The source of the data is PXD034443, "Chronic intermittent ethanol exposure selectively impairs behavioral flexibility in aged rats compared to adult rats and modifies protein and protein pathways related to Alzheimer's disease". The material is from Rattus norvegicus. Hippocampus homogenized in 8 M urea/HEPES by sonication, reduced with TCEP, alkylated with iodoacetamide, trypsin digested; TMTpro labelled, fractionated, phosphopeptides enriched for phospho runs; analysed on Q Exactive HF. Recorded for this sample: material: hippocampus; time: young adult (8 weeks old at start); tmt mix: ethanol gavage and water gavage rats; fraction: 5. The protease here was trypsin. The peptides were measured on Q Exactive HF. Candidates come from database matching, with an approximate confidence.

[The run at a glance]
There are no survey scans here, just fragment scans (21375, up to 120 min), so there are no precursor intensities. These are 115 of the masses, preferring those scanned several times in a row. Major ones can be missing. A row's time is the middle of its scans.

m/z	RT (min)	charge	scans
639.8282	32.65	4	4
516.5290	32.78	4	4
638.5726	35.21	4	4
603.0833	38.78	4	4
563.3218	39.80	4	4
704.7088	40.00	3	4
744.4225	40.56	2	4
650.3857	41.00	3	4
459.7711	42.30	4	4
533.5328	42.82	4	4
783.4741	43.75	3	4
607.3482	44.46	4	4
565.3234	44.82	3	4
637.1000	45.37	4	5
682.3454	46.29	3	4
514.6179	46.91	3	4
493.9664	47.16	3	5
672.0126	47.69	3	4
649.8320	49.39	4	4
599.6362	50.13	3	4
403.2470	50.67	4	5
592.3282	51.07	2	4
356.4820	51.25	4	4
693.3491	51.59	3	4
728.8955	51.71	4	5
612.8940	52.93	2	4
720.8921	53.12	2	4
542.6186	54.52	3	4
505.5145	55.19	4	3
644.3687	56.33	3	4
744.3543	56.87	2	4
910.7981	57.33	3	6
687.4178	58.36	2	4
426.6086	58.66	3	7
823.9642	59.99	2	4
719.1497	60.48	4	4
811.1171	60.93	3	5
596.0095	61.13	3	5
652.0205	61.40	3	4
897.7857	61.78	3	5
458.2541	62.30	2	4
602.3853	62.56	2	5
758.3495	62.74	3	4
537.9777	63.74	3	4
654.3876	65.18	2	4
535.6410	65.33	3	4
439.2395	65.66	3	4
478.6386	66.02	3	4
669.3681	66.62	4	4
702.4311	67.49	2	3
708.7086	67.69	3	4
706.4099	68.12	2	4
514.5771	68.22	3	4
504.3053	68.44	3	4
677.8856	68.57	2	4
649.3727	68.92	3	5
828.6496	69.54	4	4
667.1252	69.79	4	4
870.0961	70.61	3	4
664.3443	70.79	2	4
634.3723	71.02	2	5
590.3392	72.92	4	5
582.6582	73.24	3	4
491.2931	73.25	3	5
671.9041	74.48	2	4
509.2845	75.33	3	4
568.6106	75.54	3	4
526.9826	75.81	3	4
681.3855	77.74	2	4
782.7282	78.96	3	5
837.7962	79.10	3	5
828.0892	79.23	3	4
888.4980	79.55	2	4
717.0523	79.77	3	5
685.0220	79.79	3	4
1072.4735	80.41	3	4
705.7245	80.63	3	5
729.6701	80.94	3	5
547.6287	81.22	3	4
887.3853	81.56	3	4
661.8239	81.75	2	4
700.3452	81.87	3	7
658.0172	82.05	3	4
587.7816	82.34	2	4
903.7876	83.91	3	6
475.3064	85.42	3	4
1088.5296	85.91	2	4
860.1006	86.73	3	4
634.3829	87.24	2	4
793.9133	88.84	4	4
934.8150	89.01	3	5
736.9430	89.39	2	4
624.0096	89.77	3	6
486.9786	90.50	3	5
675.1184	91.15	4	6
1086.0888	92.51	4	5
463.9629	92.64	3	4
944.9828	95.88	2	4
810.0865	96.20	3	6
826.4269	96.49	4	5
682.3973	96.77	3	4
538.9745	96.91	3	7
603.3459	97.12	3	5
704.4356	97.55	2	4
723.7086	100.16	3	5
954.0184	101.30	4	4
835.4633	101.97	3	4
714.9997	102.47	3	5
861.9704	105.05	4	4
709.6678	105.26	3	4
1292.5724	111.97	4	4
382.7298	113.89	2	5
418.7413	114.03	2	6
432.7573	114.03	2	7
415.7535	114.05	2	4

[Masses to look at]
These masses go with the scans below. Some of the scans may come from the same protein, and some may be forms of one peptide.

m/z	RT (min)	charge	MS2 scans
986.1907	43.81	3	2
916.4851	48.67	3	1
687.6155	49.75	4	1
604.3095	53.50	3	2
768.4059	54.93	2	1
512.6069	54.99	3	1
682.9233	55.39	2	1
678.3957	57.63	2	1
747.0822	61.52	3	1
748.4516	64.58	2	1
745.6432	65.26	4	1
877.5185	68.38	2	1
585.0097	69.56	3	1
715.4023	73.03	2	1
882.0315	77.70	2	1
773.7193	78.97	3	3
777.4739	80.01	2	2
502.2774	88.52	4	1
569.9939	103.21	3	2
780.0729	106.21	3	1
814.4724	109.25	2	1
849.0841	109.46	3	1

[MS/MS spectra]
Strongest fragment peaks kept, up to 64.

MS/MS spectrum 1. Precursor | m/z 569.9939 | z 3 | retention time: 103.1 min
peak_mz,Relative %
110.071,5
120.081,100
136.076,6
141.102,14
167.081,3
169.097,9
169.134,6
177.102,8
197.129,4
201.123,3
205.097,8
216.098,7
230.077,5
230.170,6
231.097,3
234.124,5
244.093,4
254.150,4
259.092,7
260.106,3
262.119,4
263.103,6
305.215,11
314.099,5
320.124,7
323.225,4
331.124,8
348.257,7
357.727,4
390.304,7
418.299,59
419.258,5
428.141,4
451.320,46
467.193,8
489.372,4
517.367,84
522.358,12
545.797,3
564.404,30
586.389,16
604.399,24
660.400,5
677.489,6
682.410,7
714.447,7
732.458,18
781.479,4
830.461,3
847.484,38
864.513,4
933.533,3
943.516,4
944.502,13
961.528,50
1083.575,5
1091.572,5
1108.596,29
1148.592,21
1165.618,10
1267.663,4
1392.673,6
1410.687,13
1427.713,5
ID: EEIFGPVMQILK(tmtpro) (30%)
Peak labels: 120.081 = F immonium; 231.097 = a2; 254.150 = int GPV; 259.092 = b2; 305.215 = whole tag; 451.320 = y1; 564.404 = y2; 660.400 = y9-NH3++; 677.489 = y3

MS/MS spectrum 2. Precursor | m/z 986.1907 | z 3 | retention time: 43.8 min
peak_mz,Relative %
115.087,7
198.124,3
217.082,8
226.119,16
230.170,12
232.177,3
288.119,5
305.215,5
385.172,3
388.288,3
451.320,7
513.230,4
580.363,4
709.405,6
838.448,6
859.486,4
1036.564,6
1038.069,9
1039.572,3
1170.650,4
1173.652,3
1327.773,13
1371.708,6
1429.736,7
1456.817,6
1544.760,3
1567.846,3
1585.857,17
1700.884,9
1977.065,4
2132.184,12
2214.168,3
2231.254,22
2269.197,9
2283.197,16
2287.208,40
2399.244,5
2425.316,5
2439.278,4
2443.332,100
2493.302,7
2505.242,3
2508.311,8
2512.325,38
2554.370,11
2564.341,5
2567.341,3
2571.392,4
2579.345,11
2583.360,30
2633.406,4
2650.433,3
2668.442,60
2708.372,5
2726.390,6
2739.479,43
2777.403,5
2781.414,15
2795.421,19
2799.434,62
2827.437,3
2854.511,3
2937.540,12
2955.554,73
ID: TDAPQPDVK(tmtpro)DEEGK(tmtpro)EEEK(tmtpro) (90%)
Peak labels: 217.082 = b2; 288.119 = b3; 305.215 = whole tag; 385.172 = b4; 451.320 = y1; 513.230 = b5; 580.363 = y2; 709.405 = y3; 838.448 = y4; 1327.773 = y6; 1371.708 = b10; 1456.817 = y7; 1567.846 = y8-H2O; 1585.857 = y8; 1700.884 = y9; 2554.370 = y14-H2O

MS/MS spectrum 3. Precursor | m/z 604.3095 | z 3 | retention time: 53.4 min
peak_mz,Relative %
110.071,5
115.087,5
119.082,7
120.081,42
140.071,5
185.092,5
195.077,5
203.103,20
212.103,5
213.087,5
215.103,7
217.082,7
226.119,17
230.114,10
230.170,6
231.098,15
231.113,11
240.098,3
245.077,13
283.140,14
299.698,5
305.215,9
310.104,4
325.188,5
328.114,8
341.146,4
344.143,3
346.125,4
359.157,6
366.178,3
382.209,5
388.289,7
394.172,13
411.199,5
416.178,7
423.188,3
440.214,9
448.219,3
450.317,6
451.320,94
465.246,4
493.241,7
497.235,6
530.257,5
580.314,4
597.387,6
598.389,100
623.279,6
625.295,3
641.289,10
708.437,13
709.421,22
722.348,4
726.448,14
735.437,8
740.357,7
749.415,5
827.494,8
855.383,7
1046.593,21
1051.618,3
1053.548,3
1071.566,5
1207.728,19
ID: TEQGPQVDETQFK(tmtpro) (99%)
Peak labels: 120.081 = F immonium; 203.103 = a2; 212.103 = int TQ-H2O; 213.087 = b2-H2O; 215.103 = int VD; 217.082 = int DE-CO; 226.119 = int PQ; 230.114 = int TQ; 231.098 = b2; 245.077 = int DE; 283.140 = int QGP; 299.698 = y2++; 305.215 = whole tag; 325.188 = int PQV; 328.114 = int DET-H2O; 341.146 = b3-H2O; 344.143 = int VDE; 346.125 = int DET; 359.157 = b3; 382.209 = int GPQV; 411.199 = int QGPQ; 416.178 = b4; 440.214 = int PQVD; 451.320 = y1; 598.389 = y2; 623.279 = b6-H2O; 641.289 = b6; 708.437 = y3-H2O; 709.421 = y3-NH3; 722.348 = b7-H2O; 726.448 = y3; 740.357 = b7; 827.494 = y4; 855.383 = b8; 1053.548 = y6-H2O; 1071.566 = y6

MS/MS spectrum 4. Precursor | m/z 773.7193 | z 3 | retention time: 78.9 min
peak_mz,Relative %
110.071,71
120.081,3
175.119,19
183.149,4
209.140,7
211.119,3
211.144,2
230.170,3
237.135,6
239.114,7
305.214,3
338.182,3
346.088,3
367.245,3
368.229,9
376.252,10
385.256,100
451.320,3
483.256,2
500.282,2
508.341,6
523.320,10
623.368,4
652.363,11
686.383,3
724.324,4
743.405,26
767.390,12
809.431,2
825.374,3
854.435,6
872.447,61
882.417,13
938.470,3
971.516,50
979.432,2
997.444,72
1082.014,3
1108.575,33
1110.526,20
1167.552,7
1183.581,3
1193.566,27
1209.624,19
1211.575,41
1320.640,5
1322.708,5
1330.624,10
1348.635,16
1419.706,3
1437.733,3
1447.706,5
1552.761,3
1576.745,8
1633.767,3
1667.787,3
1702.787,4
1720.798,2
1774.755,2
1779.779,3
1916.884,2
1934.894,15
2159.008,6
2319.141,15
ID: (tmtpro)-AFEDDDITHVEGSVDPIR (99%)
Peak labels: 110.071 = H immonium; 120.081 = F immonium; 175.119 = y1; 183.149 = int PI-CO; 209.140 = int HV-CO; 211.119 = int TH-CO; 211.144 = int PI; 237.135 = int HV; 239.114 = int TH; 305.214 = whole tag; 338.182 = int THV; 346.088 = int DDD; 367.245 = y3-H2O; 368.229 = y3-NH3; 376.252 = b1; 385.256 = y3; 483.256 = y4-NH3; 500.282 = y4; 523.320 = b2; 652.363 = b3; 686.383 = y6; 743.405 = y7; 767.390 = b4; 854.435 = y8-H2O; 872.447 = y8; 882.417 = b5; 971.516 = y9; 979.432 = b6-H2O; 997.444 = b6; 1108.575 = y10; 1110.526 = b7; 1183.581 = a8; 1193.566 = b8-H2O; 1209.624 = y11; 1211.575 = b8; 1320.640 = a9; 1322.708 = y12; 1330.624 = b9-H2O; 1348.635 = b9; 1419.706 = a10; 1437.733 = y13; 1447.706 = b10; 1552.761 = y14; 1576.745 = b11; 1633.767 = b12; 1667.787 = y15; 1702.787 = b13-H2O; 1720.798 = b13; 1916.884 = b15-H2O; 1934.894 = b15; 2319.141 = p

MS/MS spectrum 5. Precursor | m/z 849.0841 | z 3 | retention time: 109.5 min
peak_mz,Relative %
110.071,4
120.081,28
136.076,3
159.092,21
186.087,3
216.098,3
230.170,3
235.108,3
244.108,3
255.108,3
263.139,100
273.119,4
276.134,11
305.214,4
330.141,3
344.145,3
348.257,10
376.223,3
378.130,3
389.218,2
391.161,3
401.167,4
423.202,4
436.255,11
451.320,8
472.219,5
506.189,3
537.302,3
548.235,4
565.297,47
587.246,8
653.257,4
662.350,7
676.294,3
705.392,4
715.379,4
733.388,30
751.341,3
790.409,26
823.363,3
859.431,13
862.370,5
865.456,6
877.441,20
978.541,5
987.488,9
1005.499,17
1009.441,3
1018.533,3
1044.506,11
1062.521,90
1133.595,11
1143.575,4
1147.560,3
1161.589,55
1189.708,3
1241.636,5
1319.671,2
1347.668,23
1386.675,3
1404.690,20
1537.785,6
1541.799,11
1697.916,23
ID: (tmtpro)-MEPAGSQGVWGLDDFQFLPF (99%)
Peak labels: 120.081 = F immonium; 159.092 = W immonium; 186.087 = int QG; 216.098 = int SQ; 244.108 = int WG; 255.108 = int GSQ-H2O; 263.139 = y2; 273.119 = int GSQ; 276.134 = int FQ; 305.214 = whole tag; 330.141 = int GSQG; 344.145 = int LDD; 376.223 = y3; 378.130 = int DDF; 389.218 = int QFL; 391.161 = int DFQ; 401.167 = int GLDD; 423.202 = int FQF; 436.255 = b1; 472.219 = int WGLD; 506.189 = int DDFQ; 537.302 = a2; 565.297 = b2; 662.350 = b3; 705.392 = a4; 715.379 = b4-H2O; 733.388 = b4; 790.409 = b5; 859.431 = b6-H2O; 877.441 = b6; 987.488 = b7-H2O; 1005.499 = b7; 1044.506 = b8-H2O; 1062.521 = b8; 1133.595 = a9; 1143.575 = b9-H2O; 1161.589 = b9; 1319.671 = a10; 1347.668 = b10; 1386.675 = b11-H2O; 1404.690 = b11

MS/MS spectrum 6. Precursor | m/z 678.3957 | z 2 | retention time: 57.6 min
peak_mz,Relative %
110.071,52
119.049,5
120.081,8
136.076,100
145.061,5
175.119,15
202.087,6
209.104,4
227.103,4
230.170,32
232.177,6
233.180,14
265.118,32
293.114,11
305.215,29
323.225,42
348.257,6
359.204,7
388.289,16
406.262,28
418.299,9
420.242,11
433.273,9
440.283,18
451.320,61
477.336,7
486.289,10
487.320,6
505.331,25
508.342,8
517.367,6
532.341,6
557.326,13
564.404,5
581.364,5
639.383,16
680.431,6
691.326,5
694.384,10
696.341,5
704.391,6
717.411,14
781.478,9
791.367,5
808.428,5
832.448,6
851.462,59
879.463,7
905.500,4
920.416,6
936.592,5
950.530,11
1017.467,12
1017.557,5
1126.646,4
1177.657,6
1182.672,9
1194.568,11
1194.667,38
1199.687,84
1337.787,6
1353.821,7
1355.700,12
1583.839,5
ID: (tmtpro)-TVPDMGK(tmtpro) (95%)
Peak labels: 305.215 = whole tag; 406.262 = b1; 451.320 = y1; 477.336 = a2; 487.320 = b2-H2O; 505.331 = b2; 508.342 = y2; 639.383 = y3; 717.411 = b4; 851.462 = y5; 950.530 = y6

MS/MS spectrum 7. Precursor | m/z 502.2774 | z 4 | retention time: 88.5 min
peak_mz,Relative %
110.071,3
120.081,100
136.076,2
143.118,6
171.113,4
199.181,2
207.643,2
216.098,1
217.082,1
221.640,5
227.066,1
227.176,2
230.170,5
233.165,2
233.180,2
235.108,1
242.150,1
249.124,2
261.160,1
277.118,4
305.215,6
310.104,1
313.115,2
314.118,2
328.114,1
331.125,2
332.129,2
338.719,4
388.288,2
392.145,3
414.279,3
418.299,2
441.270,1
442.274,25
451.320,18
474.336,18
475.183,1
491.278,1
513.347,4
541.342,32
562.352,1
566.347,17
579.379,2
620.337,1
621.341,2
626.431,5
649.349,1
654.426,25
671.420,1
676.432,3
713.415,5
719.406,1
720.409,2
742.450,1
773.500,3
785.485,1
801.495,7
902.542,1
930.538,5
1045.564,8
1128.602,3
ID: (tmtpro)-HVLFEDTFFDK(tmtpro) (99%)
Peak labels: 110.071 = H immonium; 120.081 = F immonium; 217.082 = int DT; 221.640 = b1++; 233.165 = int LF-CO; 249.124 = int TF; 261.160 = int LF; 277.118 = int FE; 305.215 = whole tag; 392.145 = int FED; 414.279 = a1; 442.274 = b1; 451.320 = y1; 513.347 = a2; 541.342 = b2; 566.347 = y2; 626.431 = a3; 654.426 = b3; 713.415 = y3; 773.500 = a4; 801.495 = b4; 902.542 = a5; 930.538 = b5; 1045.564 = b6; 1128.602 = b7-H2O

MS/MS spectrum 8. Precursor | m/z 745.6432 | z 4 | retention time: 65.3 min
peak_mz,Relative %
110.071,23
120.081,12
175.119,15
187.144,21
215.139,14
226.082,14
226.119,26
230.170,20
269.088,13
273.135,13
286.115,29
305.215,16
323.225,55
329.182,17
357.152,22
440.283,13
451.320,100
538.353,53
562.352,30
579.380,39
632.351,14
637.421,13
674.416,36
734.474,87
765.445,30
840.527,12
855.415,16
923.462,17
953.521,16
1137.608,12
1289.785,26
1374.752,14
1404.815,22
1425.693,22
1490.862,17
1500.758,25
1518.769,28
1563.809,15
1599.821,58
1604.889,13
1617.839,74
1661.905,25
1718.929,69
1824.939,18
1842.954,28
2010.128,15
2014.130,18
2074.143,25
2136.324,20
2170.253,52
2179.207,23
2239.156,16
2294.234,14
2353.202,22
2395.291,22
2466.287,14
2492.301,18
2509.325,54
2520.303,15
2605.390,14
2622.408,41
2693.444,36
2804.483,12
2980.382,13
ID: (tmtpro)-ENFC(cam)NIHVSLVPQPSSTGEQK(tmtpro) (90%)
Peak labels: 110.071 = H immonium; 120.081 = F immonium; 305.215 = whole tag; 451.320 = y1; 562.352 = y2-NH3; 579.380 = y2; 765.445 = y4; 953.521 = y6; 1137.608 = y8; 1500.758 = b10-H2O; 1518.769 = b10; 1599.821 = b11-H2O; 1617.839 = b11; 1661.905 = y13; 1824.939 = b13-H2O; 1842.954 = b13

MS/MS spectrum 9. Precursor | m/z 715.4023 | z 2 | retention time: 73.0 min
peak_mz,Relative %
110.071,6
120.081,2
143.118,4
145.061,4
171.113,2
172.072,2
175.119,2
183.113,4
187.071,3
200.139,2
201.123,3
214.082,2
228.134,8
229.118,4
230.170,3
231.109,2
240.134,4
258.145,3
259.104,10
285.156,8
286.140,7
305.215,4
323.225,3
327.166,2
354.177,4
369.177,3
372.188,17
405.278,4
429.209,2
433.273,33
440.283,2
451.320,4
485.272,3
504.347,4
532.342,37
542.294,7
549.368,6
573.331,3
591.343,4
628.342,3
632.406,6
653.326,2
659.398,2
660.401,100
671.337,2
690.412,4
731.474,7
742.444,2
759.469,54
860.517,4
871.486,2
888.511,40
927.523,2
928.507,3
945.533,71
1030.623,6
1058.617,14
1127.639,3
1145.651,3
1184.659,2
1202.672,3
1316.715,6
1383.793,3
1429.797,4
ID: unidentified

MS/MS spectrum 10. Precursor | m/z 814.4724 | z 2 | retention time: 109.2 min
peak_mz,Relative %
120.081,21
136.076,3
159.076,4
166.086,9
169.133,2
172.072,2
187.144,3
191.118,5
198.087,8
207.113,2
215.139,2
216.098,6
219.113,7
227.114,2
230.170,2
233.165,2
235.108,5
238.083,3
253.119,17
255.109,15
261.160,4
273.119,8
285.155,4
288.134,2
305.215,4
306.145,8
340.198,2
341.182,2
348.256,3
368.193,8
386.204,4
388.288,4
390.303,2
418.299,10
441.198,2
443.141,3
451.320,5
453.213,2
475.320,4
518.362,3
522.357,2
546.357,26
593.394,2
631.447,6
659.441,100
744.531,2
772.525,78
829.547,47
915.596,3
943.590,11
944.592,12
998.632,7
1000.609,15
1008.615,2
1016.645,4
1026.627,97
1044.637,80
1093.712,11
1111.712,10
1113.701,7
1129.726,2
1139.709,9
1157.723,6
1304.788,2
ID: (tmtpro)-LGAILGNTIFASF (99%)
Peak labels: 120.081 = F immonium; 159.076 = int AS; 166.086 = y1; 172.072 = int GN; 187.144 = int TI-CO; 191.118 = int FA-CO; 198.087 = int NT-H2O; 215.139 = int TI; 216.098 = int NT; 219.113 = int FA; 233.165 = int IF-CO; 235.108 = y2-H2O; 253.119 = y2; 255.109 = int GNT-H2O; 261.160 = int IF; 273.119 = int GNT; 285.155 = int LGN; 305.215 = whole tag; 306.145 = y3-H2O; 386.204 = int LGNT; 390.303 = a1; 418.299 = b1; 453.213 = y4-H2O; 475.320 = b2; 518.362 = a3; 546.357 = b3; 631.447 = a4; 659.441 = b4; 744.531 = a5; 772.525 = b5; 829.547 = b6; 915.596 = a7; 943.590 = b7; 944.592 = b7 13C; 1016.645 = a8; 1026.627 = b8-H2O; 1044.637 = b8; 1129.726 = a9; 1139.709 = b9-H2O; 1157.723 = b9; 1304.788 = b10

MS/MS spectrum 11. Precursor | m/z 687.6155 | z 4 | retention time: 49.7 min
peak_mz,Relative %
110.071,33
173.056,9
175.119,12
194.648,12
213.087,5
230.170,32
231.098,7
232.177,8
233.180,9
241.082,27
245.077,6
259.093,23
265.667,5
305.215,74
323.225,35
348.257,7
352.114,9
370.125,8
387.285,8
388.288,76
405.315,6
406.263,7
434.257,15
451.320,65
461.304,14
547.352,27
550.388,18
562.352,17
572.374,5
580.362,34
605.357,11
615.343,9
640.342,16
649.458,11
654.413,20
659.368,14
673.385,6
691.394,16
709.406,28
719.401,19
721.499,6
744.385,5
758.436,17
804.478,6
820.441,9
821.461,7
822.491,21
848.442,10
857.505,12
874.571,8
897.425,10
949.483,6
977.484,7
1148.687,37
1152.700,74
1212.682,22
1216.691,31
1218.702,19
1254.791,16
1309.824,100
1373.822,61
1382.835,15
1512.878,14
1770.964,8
ID: NK(tmtpro)GDEEEEEEK(tmtpro)LEEK(tmtpro) (99%)
Peak labels: 265.667 = b2-NH3++; 305.215 = whole tag; 451.320 = y1; 547.352 = b2; 562.352 = y2-H2O; 580.362 = y2; 605.357 = int K(tmtpro)GD; 691.394 = y3-H2O; 709.406 = y3; 719.401 = b4; 804.478 = y4-H2O; 820.441 = int EEEK(tmtpro); 821.461 = y8++; 822.491 = y4; 848.442 = b5; 977.484 = b6; 1254.791 = y5; 1512.878 = y7; 1770.964 = y9

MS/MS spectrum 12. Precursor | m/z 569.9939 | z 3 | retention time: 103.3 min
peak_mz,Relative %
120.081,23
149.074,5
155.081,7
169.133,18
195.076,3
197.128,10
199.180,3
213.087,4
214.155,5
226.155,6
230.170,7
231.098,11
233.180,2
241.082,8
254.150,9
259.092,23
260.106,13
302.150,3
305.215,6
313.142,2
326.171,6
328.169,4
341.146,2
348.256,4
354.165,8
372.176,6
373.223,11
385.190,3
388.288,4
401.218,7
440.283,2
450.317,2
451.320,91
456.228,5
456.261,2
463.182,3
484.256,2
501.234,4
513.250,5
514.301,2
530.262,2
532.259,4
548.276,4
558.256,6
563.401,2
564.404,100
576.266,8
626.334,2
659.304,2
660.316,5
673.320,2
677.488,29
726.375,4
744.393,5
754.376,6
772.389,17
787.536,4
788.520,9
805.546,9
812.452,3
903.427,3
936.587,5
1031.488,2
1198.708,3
ID: EEIFGPVMQILK(tmtpro) (99%)
Peak labels: 120.081 = F immonium; 155.081 = int GP; 169.133 = int PV-CO; 197.128 = int PV; 231.098 = a2; 241.082 = b2-H2O; 254.150 = int GPV; 259.092 = b2; 260.106 = int MQ; 302.150 = int FGP; 305.215 = whole tag; 328.169 = int PVM; 354.165 = b3-H2O; 372.176 = b3; 385.190 = int GPVM; 401.218 = int FGPV; 451.320 = y1; 456.228 = int PVMQ; 501.234 = b4-H2O; 548.276 = a5; 558.256 = b5-H2O; 564.404 = y2; 576.266 = b5; 673.320 = b6; 677.488 = y3; 744.393 = a7; 754.376 = b7-H2O; 772.389 = b7; 787.536 = y4-H2O; 788.520 = y4-NH3; 805.546 = y4; 903.427 = b8; 936.587 = y5; 1031.488 = b9

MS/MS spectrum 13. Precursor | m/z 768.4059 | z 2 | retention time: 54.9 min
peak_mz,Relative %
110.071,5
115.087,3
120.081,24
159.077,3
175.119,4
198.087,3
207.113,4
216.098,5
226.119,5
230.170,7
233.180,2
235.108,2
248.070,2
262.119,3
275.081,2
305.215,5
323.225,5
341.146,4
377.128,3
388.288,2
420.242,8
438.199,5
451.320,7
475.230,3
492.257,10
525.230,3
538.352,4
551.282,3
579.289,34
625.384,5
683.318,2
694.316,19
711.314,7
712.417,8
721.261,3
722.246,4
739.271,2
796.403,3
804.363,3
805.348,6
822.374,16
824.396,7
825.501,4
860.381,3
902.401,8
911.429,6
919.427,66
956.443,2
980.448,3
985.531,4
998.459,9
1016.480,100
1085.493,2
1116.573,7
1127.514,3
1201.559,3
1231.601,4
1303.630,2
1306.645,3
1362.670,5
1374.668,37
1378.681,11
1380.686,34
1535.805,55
ID: (tmtpro)-DMC(cam)LSSSK(tmtpro) (90%)
Peak labels: 305.215 = whole tag; 420.242 = b1; 451.320 = y1; 538.352 = y2; 551.282 = b2; 625.384 = y3; 683.318 = a3; 711.314 = b3; 712.417 = y4; 796.403 = a4; 824.396 = b4; 825.501 = y5; 911.429 = b5; 980.448 = b6-H2O; 985.531 = y6; 998.459 = b6; 1085.493 = b7; 1116.573 = y7; 1535.805 = p

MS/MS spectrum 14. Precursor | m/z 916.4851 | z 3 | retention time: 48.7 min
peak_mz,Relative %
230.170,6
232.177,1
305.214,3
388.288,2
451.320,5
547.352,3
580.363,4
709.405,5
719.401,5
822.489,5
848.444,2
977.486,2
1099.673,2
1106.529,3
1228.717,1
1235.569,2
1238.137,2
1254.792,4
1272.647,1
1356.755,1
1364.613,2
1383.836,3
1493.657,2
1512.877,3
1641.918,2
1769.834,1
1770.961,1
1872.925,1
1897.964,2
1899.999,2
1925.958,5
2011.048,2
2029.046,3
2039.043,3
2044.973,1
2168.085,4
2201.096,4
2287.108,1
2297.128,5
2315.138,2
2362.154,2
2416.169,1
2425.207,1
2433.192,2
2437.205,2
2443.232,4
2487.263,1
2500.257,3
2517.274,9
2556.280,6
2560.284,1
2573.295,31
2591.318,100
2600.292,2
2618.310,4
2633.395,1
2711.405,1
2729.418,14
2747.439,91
The same neutral mass as scan 11, in a different charge state. Shared peaks include scan 11's b6, y1, y2, y3, y4, y5, y7 and y9.
ID: NK(tmtpro)GDEEEEEEK(tmtpro)LEEK(tmtpro) (99%)
Peak labels: 305.214 = whole tag; 451.320 = y1; 547.352 = b2; 580.363 = y2; 709.405 = y3; 719.401 = b4; 822.489 = y4; 848.444 = b5; 977.486 = b6; 1106.529 = b7; 1235.569 = b8; 1254.792 = y5; 1364.613 = b9; 1383.836 = y6; 1493.657 = b10; 1512.877 = y7; 1641.918 = y8; 1770.961 = y9; 1897.964 = a11; 1899.999 = y10; 1925.958 = b11; 2011.048 = y11-H2O; 2029.046 = y11; 2039.043 = b12; 2168.085 = b13; 2201.096 = y13; 2297.128 = b14; 2633.395 = y14; 2747.439 = p

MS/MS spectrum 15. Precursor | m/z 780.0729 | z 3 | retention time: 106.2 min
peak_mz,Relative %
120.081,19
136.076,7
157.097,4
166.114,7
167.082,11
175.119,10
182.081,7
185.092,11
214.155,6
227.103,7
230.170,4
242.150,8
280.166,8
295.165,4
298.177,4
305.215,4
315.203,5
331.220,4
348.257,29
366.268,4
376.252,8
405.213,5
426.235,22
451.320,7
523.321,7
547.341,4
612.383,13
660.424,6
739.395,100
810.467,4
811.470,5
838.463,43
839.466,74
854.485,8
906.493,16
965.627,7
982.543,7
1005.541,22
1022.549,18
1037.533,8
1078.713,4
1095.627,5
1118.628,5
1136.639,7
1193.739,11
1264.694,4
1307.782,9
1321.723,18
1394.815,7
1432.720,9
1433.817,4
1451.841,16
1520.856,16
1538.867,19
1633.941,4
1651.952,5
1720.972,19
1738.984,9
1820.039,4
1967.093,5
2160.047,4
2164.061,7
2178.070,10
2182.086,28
ID: (tmtpro)-LELMDMIAENVLSEDRR (90%)
Peak labels: 166.114 = y2++; 175.119 = y1; 305.215 = whole tag; 331.220 = y2; 547.341 = b2; 660.424 = b3; 906.493 = b5; 1037.533 = b6; 1432.720 = y12

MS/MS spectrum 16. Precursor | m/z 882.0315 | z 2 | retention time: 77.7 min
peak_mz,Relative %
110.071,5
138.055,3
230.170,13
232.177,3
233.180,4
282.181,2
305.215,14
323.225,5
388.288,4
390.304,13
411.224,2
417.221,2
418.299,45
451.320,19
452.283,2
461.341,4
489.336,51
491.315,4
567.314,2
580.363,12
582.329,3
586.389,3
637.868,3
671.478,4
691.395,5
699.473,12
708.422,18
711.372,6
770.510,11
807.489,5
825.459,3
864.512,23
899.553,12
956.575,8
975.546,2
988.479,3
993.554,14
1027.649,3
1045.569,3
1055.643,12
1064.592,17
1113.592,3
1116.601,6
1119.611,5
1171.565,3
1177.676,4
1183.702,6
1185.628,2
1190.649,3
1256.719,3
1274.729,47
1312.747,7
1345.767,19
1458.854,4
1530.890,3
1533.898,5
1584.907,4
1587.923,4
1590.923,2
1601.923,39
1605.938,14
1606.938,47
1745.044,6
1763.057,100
ID: (tmtpro)-LAPLAEGVQEK(tmtpro) (99%)
Peak labels: 282.181 = int APL; 305.215 = whole tag; 390.304 = a1; 411.224 = int PLAE; 418.299 = b1; 451.320 = y1; 461.341 = a2; 489.336 = b2; 567.314 = int PLAEGV; 580.363 = y2; 586.389 = b3; 637.868 = y9++; 671.478 = a4; 691.395 = y3-NH3; 699.473 = b4; 708.422 = y3; 770.510 = b5; 807.489 = y4; 864.512 = y5; 899.553 = b6; 956.575 = b7; 975.546 = y6-H2O; 993.554 = y6; 1027.649 = a8; 1055.643 = b8; 1064.592 = y7; 1177.676 = y8; 1183.702 = b9; 1256.719 = y9-H2O; 1274.729 = y9; 1312.747 = b10; 1345.767 = y10; 1763.057 = p

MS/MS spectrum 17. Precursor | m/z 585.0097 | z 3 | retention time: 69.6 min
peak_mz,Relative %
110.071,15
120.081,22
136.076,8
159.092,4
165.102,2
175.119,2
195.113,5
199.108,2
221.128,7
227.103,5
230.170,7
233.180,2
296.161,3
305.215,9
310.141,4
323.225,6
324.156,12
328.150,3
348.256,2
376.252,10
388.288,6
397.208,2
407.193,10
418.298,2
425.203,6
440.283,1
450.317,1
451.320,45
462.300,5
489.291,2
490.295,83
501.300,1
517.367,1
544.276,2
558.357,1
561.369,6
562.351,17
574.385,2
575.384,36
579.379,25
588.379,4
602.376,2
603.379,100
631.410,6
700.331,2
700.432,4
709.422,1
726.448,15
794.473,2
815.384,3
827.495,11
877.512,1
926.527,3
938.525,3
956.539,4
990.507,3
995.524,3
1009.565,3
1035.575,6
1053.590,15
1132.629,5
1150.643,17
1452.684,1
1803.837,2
ID: (tmtpro)-ANIPPETFQK(tmtpro) (99%)
Peak labels: 120.081 = F immonium; 195.113 = int PP; 199.108 = int PE-CO; 227.103 = int PE; 305.215 = whole tag; 310.141 = int PET-H2O; 324.156 = int PPE; 328.150 = int PET; 348.256 = a1; 376.252 = b1; 425.203 = int PPET; 451.320 = y1; 462.300 = a2; 490.295 = b2; 561.369 = y2-H2O; 562.351 = y2-NH3; 575.384 = a3; 579.379 = y2; 603.379 = b3; 700.331 = int PPETFQ; 700.432 = b4; 709.422 = y3-NH3; 726.448 = y3; 827.495 = y4; 926.527 = b6; 938.525 = y5-H2O; 956.539 = y5; 1009.565 = b7-H2O; 1035.575 = y6-H2O; 1053.590 = y6; 1132.629 = y7-H2O; 1150.643 = y7

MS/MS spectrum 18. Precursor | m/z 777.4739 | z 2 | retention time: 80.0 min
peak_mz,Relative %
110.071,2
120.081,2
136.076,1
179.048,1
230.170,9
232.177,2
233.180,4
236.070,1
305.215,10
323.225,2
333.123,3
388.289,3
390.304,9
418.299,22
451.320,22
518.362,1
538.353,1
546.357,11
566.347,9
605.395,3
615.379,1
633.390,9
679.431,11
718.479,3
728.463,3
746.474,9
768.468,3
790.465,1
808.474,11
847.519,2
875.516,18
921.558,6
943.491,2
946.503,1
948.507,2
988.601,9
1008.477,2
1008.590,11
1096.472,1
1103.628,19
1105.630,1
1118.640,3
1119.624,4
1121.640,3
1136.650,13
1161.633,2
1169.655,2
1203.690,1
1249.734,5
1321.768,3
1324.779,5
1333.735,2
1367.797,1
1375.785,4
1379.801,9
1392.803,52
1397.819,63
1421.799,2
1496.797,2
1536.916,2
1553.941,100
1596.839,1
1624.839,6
ID: (tmtpro)-IQSLELDK(tmtpro) (99%)
Peak labels: 305.215 = whole tag; 390.304 = a1; 418.299 = b1; 451.320 = y1; 518.362 = a2; 546.357 = b2; 566.347 = y2; 605.395 = a3; 615.379 = b3-H2O; 633.390 = b3; 679.431 = y3; 718.479 = a4; 728.463 = b4-H2O; 746.474 = b4; 768.468 = p-H2O++; 790.465 = y4-H2O; 808.474 = y4; 847.519 = a5; 875.516 = b5; 921.558 = y5; 988.601 = b6; 1008.590 = y6; 1103.628 = b7; 1118.640 = y7-H2O; 1119.624 = y7-NH3; 1136.650 = y7; 1553.941 = p

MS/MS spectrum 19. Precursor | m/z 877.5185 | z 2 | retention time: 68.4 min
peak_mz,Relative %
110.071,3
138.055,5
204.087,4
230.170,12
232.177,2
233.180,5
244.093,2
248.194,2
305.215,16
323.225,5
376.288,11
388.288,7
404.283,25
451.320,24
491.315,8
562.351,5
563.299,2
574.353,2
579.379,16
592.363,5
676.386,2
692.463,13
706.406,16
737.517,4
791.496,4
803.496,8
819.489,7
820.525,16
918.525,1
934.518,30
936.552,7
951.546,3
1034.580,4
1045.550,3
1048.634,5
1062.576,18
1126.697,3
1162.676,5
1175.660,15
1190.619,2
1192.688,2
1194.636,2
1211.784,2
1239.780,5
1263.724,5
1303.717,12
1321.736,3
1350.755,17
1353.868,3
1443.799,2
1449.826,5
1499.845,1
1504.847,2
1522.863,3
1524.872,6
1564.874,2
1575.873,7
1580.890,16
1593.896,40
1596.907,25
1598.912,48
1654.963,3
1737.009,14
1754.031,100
ID: (tmtpro)-VSTNIDQLQK(tmtpro) (99%)
Peak labels: 244.093 = int DQ; 305.215 = whole tag; 376.288 = a1; 404.283 = b1; 451.320 = y1; 491.315 = b2; 562.351 = y2-NH3; 574.353 = b3-H2O; 579.379 = y2; 592.363 = b3; 692.463 = y3; 706.406 = b4; 791.496 = a5; 803.496 = y4-NH3; 819.489 = b5; 820.525 = y4; 918.525 = y5-NH3; 934.518 = b6; 1034.580 = a7; 1045.550 = b7-NH3; 1048.634 = y6; 1062.576 = b7; 1162.676 = y7; 1175.660 = b8; 1263.724 = y8; 1303.717 = b9; 1350.755 = y9; 1754.031 = p

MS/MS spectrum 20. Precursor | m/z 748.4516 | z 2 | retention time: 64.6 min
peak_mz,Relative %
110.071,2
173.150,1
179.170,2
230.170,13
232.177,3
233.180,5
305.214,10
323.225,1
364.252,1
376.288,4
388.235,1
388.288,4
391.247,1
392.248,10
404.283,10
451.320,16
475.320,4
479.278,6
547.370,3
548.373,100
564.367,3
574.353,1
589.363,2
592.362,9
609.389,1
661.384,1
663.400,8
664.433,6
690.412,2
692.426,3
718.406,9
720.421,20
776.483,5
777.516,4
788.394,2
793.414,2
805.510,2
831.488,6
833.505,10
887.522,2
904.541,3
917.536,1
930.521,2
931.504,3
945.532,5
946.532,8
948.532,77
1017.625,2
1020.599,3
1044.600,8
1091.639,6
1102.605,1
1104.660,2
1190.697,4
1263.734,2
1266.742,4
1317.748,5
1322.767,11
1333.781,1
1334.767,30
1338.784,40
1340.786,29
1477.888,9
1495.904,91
ID: (tmtpro)-SSLQLDPK(tmtpro) (99%)
Peak labels: 305.214 = whole tag; 364.252 = a1; 392.248 = b1; 451.320 = y1; 479.278 = b2; 548.373 = y2; 564.367 = a3; 574.353 = b3-H2O; 592.362 = b3; 663.400 = y3; 692.426 = a4; 720.421 = b4; 776.483 = y4; 805.510 = a5; 833.505 = b5; 887.522 = y5-NH3; 904.541 = y5; 930.521 = b6-H2O; 931.504 = b6-NH3; 948.532 = b6; 1017.625 = y6; 1104.660 = y7; 1495.904 = p

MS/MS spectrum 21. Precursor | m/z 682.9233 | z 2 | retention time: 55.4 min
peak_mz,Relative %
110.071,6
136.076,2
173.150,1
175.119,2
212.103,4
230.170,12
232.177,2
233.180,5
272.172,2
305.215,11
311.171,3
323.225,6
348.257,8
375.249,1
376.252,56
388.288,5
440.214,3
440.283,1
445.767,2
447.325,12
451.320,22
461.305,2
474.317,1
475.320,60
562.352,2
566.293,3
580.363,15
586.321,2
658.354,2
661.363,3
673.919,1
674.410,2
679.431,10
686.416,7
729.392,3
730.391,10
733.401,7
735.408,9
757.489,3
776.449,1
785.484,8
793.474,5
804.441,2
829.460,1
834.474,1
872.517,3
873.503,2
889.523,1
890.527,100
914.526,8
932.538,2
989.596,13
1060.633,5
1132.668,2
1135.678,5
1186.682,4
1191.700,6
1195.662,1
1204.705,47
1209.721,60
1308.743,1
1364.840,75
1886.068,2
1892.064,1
ID: (tmtpro)-GLPNVEK(tmtpro) (75%)
Peak labels: 305.215 = whole tag; 311.171 = int PNV; 440.214 = int PNVE; 445.767 = y5++; 447.325 = a2; 451.320 = y1; 475.320 = b2; 562.352 = y2-H2O; 580.363 = y2; 673.919 = p-H2O++; 674.410 = p-NH3++; 679.431 = y3; 686.416 = b4; 757.489 = a5; 776.449 = y4-NH3; 785.484 = b5; 793.474 = y4; 872.517 = y5-H2O; 873.503 = y5-NH3; 890.527 = y5; 914.526 = b6; 1364.840 = p

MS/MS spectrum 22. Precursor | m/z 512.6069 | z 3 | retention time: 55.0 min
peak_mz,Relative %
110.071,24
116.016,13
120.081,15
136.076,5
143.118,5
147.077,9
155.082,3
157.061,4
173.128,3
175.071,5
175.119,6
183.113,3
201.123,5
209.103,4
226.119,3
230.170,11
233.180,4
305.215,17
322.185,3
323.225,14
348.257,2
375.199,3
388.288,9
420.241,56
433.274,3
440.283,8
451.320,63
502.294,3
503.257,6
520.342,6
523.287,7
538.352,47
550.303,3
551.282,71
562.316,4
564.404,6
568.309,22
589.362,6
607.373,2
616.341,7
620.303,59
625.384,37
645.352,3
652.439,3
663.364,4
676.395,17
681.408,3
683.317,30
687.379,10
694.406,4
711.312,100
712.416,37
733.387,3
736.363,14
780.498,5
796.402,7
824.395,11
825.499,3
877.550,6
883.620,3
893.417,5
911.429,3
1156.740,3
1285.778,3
Same neutral mass as scan 13, at another charge and at about the same time. The peaks in common include scan 13's b3, b4, b5, y1, y2, y3, y4 and y5.
ID: (tmtpro)-DMC(cam)LSSSK(tmtpro) (99%)
Peak labels: 147.077 = int SS-CO; 157.061 = int SS-H2O; 173.128 = int LS-CO; 175.071 = int SS; 183.113 = int LS-H2O; 201.123 = int LS; 305.215 = whole tag; 420.241 = b1; 451.320 = y1; 520.342 = y2-H2O; 523.287 = a2; 538.352 = y2; 551.282 = b2; 607.373 = y3-H2O; 625.384 = y3; 683.317 = a3; 694.406 = y4-H2O; 711.312 = b3; 712.416 = y4; 796.402 = a4; 824.395 = b4; 825.499 = y5; 893.417 = b5-H2O; 911.429 = b5

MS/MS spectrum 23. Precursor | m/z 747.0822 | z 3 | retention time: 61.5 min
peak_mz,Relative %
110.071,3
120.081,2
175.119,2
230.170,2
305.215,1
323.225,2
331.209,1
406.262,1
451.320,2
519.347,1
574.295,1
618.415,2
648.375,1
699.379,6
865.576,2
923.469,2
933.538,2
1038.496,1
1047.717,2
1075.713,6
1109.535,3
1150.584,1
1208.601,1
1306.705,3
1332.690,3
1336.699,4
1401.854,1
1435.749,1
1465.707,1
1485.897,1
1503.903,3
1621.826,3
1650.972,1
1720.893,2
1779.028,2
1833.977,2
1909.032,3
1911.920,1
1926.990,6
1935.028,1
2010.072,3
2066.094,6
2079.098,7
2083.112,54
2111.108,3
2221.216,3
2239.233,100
ID: (tmtpro)-TIVWEGK(tmtpro)NENEVGR (90%)
Peak labels: 175.119 = y1; 305.215 = whole tag; 331.209 = y3; 406.262 = b1; 519.347 = b2; 574.295 = y5; 618.415 = b3; 933.538 = b5; 1306.705 = y9; 1435.749 = y10; 1621.826 = y11; 1720.893 = y12; 1833.977 = y13; 1909.032 = b11; 2239.233 = p

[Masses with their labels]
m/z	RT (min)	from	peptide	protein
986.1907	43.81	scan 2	TDAPQPDVK(tmtpro)DEEGK(tmtpro)EEEK(tmtpro)	Canx
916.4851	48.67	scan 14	NK(tmtpro)GDEEEEEEK(tmtpro)LEEK(tmtpro)	Canx
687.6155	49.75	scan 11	NK(tmtpro)GDEEEEEEK(tmtpro)LEEK(tmtpro)	Canx
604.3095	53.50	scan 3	TEQGPQVDETQFK(tmtpro)	Aldh2
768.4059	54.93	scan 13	(tmtpro)-DMC(cam)LSSSK(tmtpro)	Sv2b
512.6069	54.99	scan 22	(tmtpro)-DMC(cam)LSSSK(tmtpro)	Sv2b
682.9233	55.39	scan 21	(tmtpro)-GLPNVEK(tmtpro) (uncertain)	-
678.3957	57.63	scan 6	(tmtpro)-TVPDMGK(tmtpro)	Ptpa
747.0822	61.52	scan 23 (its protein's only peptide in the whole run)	(tmtpro)-TIVWEGK(tmtpro)NENEVGR	Gmds (rests on one peptide)
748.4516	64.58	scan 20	(tmtpro)-SSLQLDPK(tmtpro)	Asap1
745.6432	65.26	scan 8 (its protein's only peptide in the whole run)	(tmtpro)-ENFC(cam)NIHVSLVPQPSSTGEQK(tmtpro)	Ctps1 (rests on one peptide)
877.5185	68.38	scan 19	(tmtpro)-VSTNIDQLQK(tmtpro)	Apoa4
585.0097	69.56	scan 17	(tmtpro)-ANIPPETFQK(tmtpro)	Asap1
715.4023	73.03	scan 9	no label	-
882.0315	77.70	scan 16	(tmtpro)-LAPLAEGVQEK(tmtpro)	Apoa4
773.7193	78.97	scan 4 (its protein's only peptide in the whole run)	(tmtpro)-AFEDDDITHVEGSVDPIR	Ola1 (rests on one peptide)
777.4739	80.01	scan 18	(tmtpro)-IQSLELDK(tmtpro)	Asap1
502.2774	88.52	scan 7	(tmtpro)-HVLFEDTFFDK(tmtpro)	Sv2b
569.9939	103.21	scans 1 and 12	EEIFGPVMQILK(tmtpro)	Aldh2
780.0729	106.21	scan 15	(tmtpro)-LELMDMIAENVLSEDRR	Vps33a
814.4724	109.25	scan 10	(tmtpro)-LGAILGNTIFASF	Sv2b
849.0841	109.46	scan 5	(tmtpro)-MEPAGSQGVWGLDDFQFLPF	Ptpa

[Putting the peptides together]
- Scans 2, 11 and 14: 2 peptides of Calnexin (Canx, P35565). These scans cover residues 518-550 of its 591 residues.
- Scans 3 and 12: 2 peptides of Aldehyde dehydrogenase, mitochondrial (Aldh2, P11884). These scans cover residues 358-370 and 417-428 of its 519 residues. Scan 1 may belong here too.
- Scans 5 and 6: 2 peptides of Serine/threonine-protein phosphatase 2A activator (Ptpa, A0ABK0L0P6). These scans cover residues 32-38 and 201-220 of its 354 residues.
- Scans 7, 10, 13 and 22: 3 peptides of Synaptic vesicle glycoprotein 2B (Sv2b, Q63564). These scans cover residues 139-146, 466-476 and 636-648 of its 683 residues.
- Scans 16 and 19: 2 peptides of Apolipoprotein A-IV (Apoa4, P02651). These scans cover residues 223-233 and 256-265 of its 391 residues.
- Scans 17, 18 and 20: 3 peptides of Arf-GAP with SH3 domain, ANK repeat and PH domain-containing protein 1 (Asap1, Q1AAU6). These scans cover residues 295-302, 503-510 and 929-938 of its 1144 residues.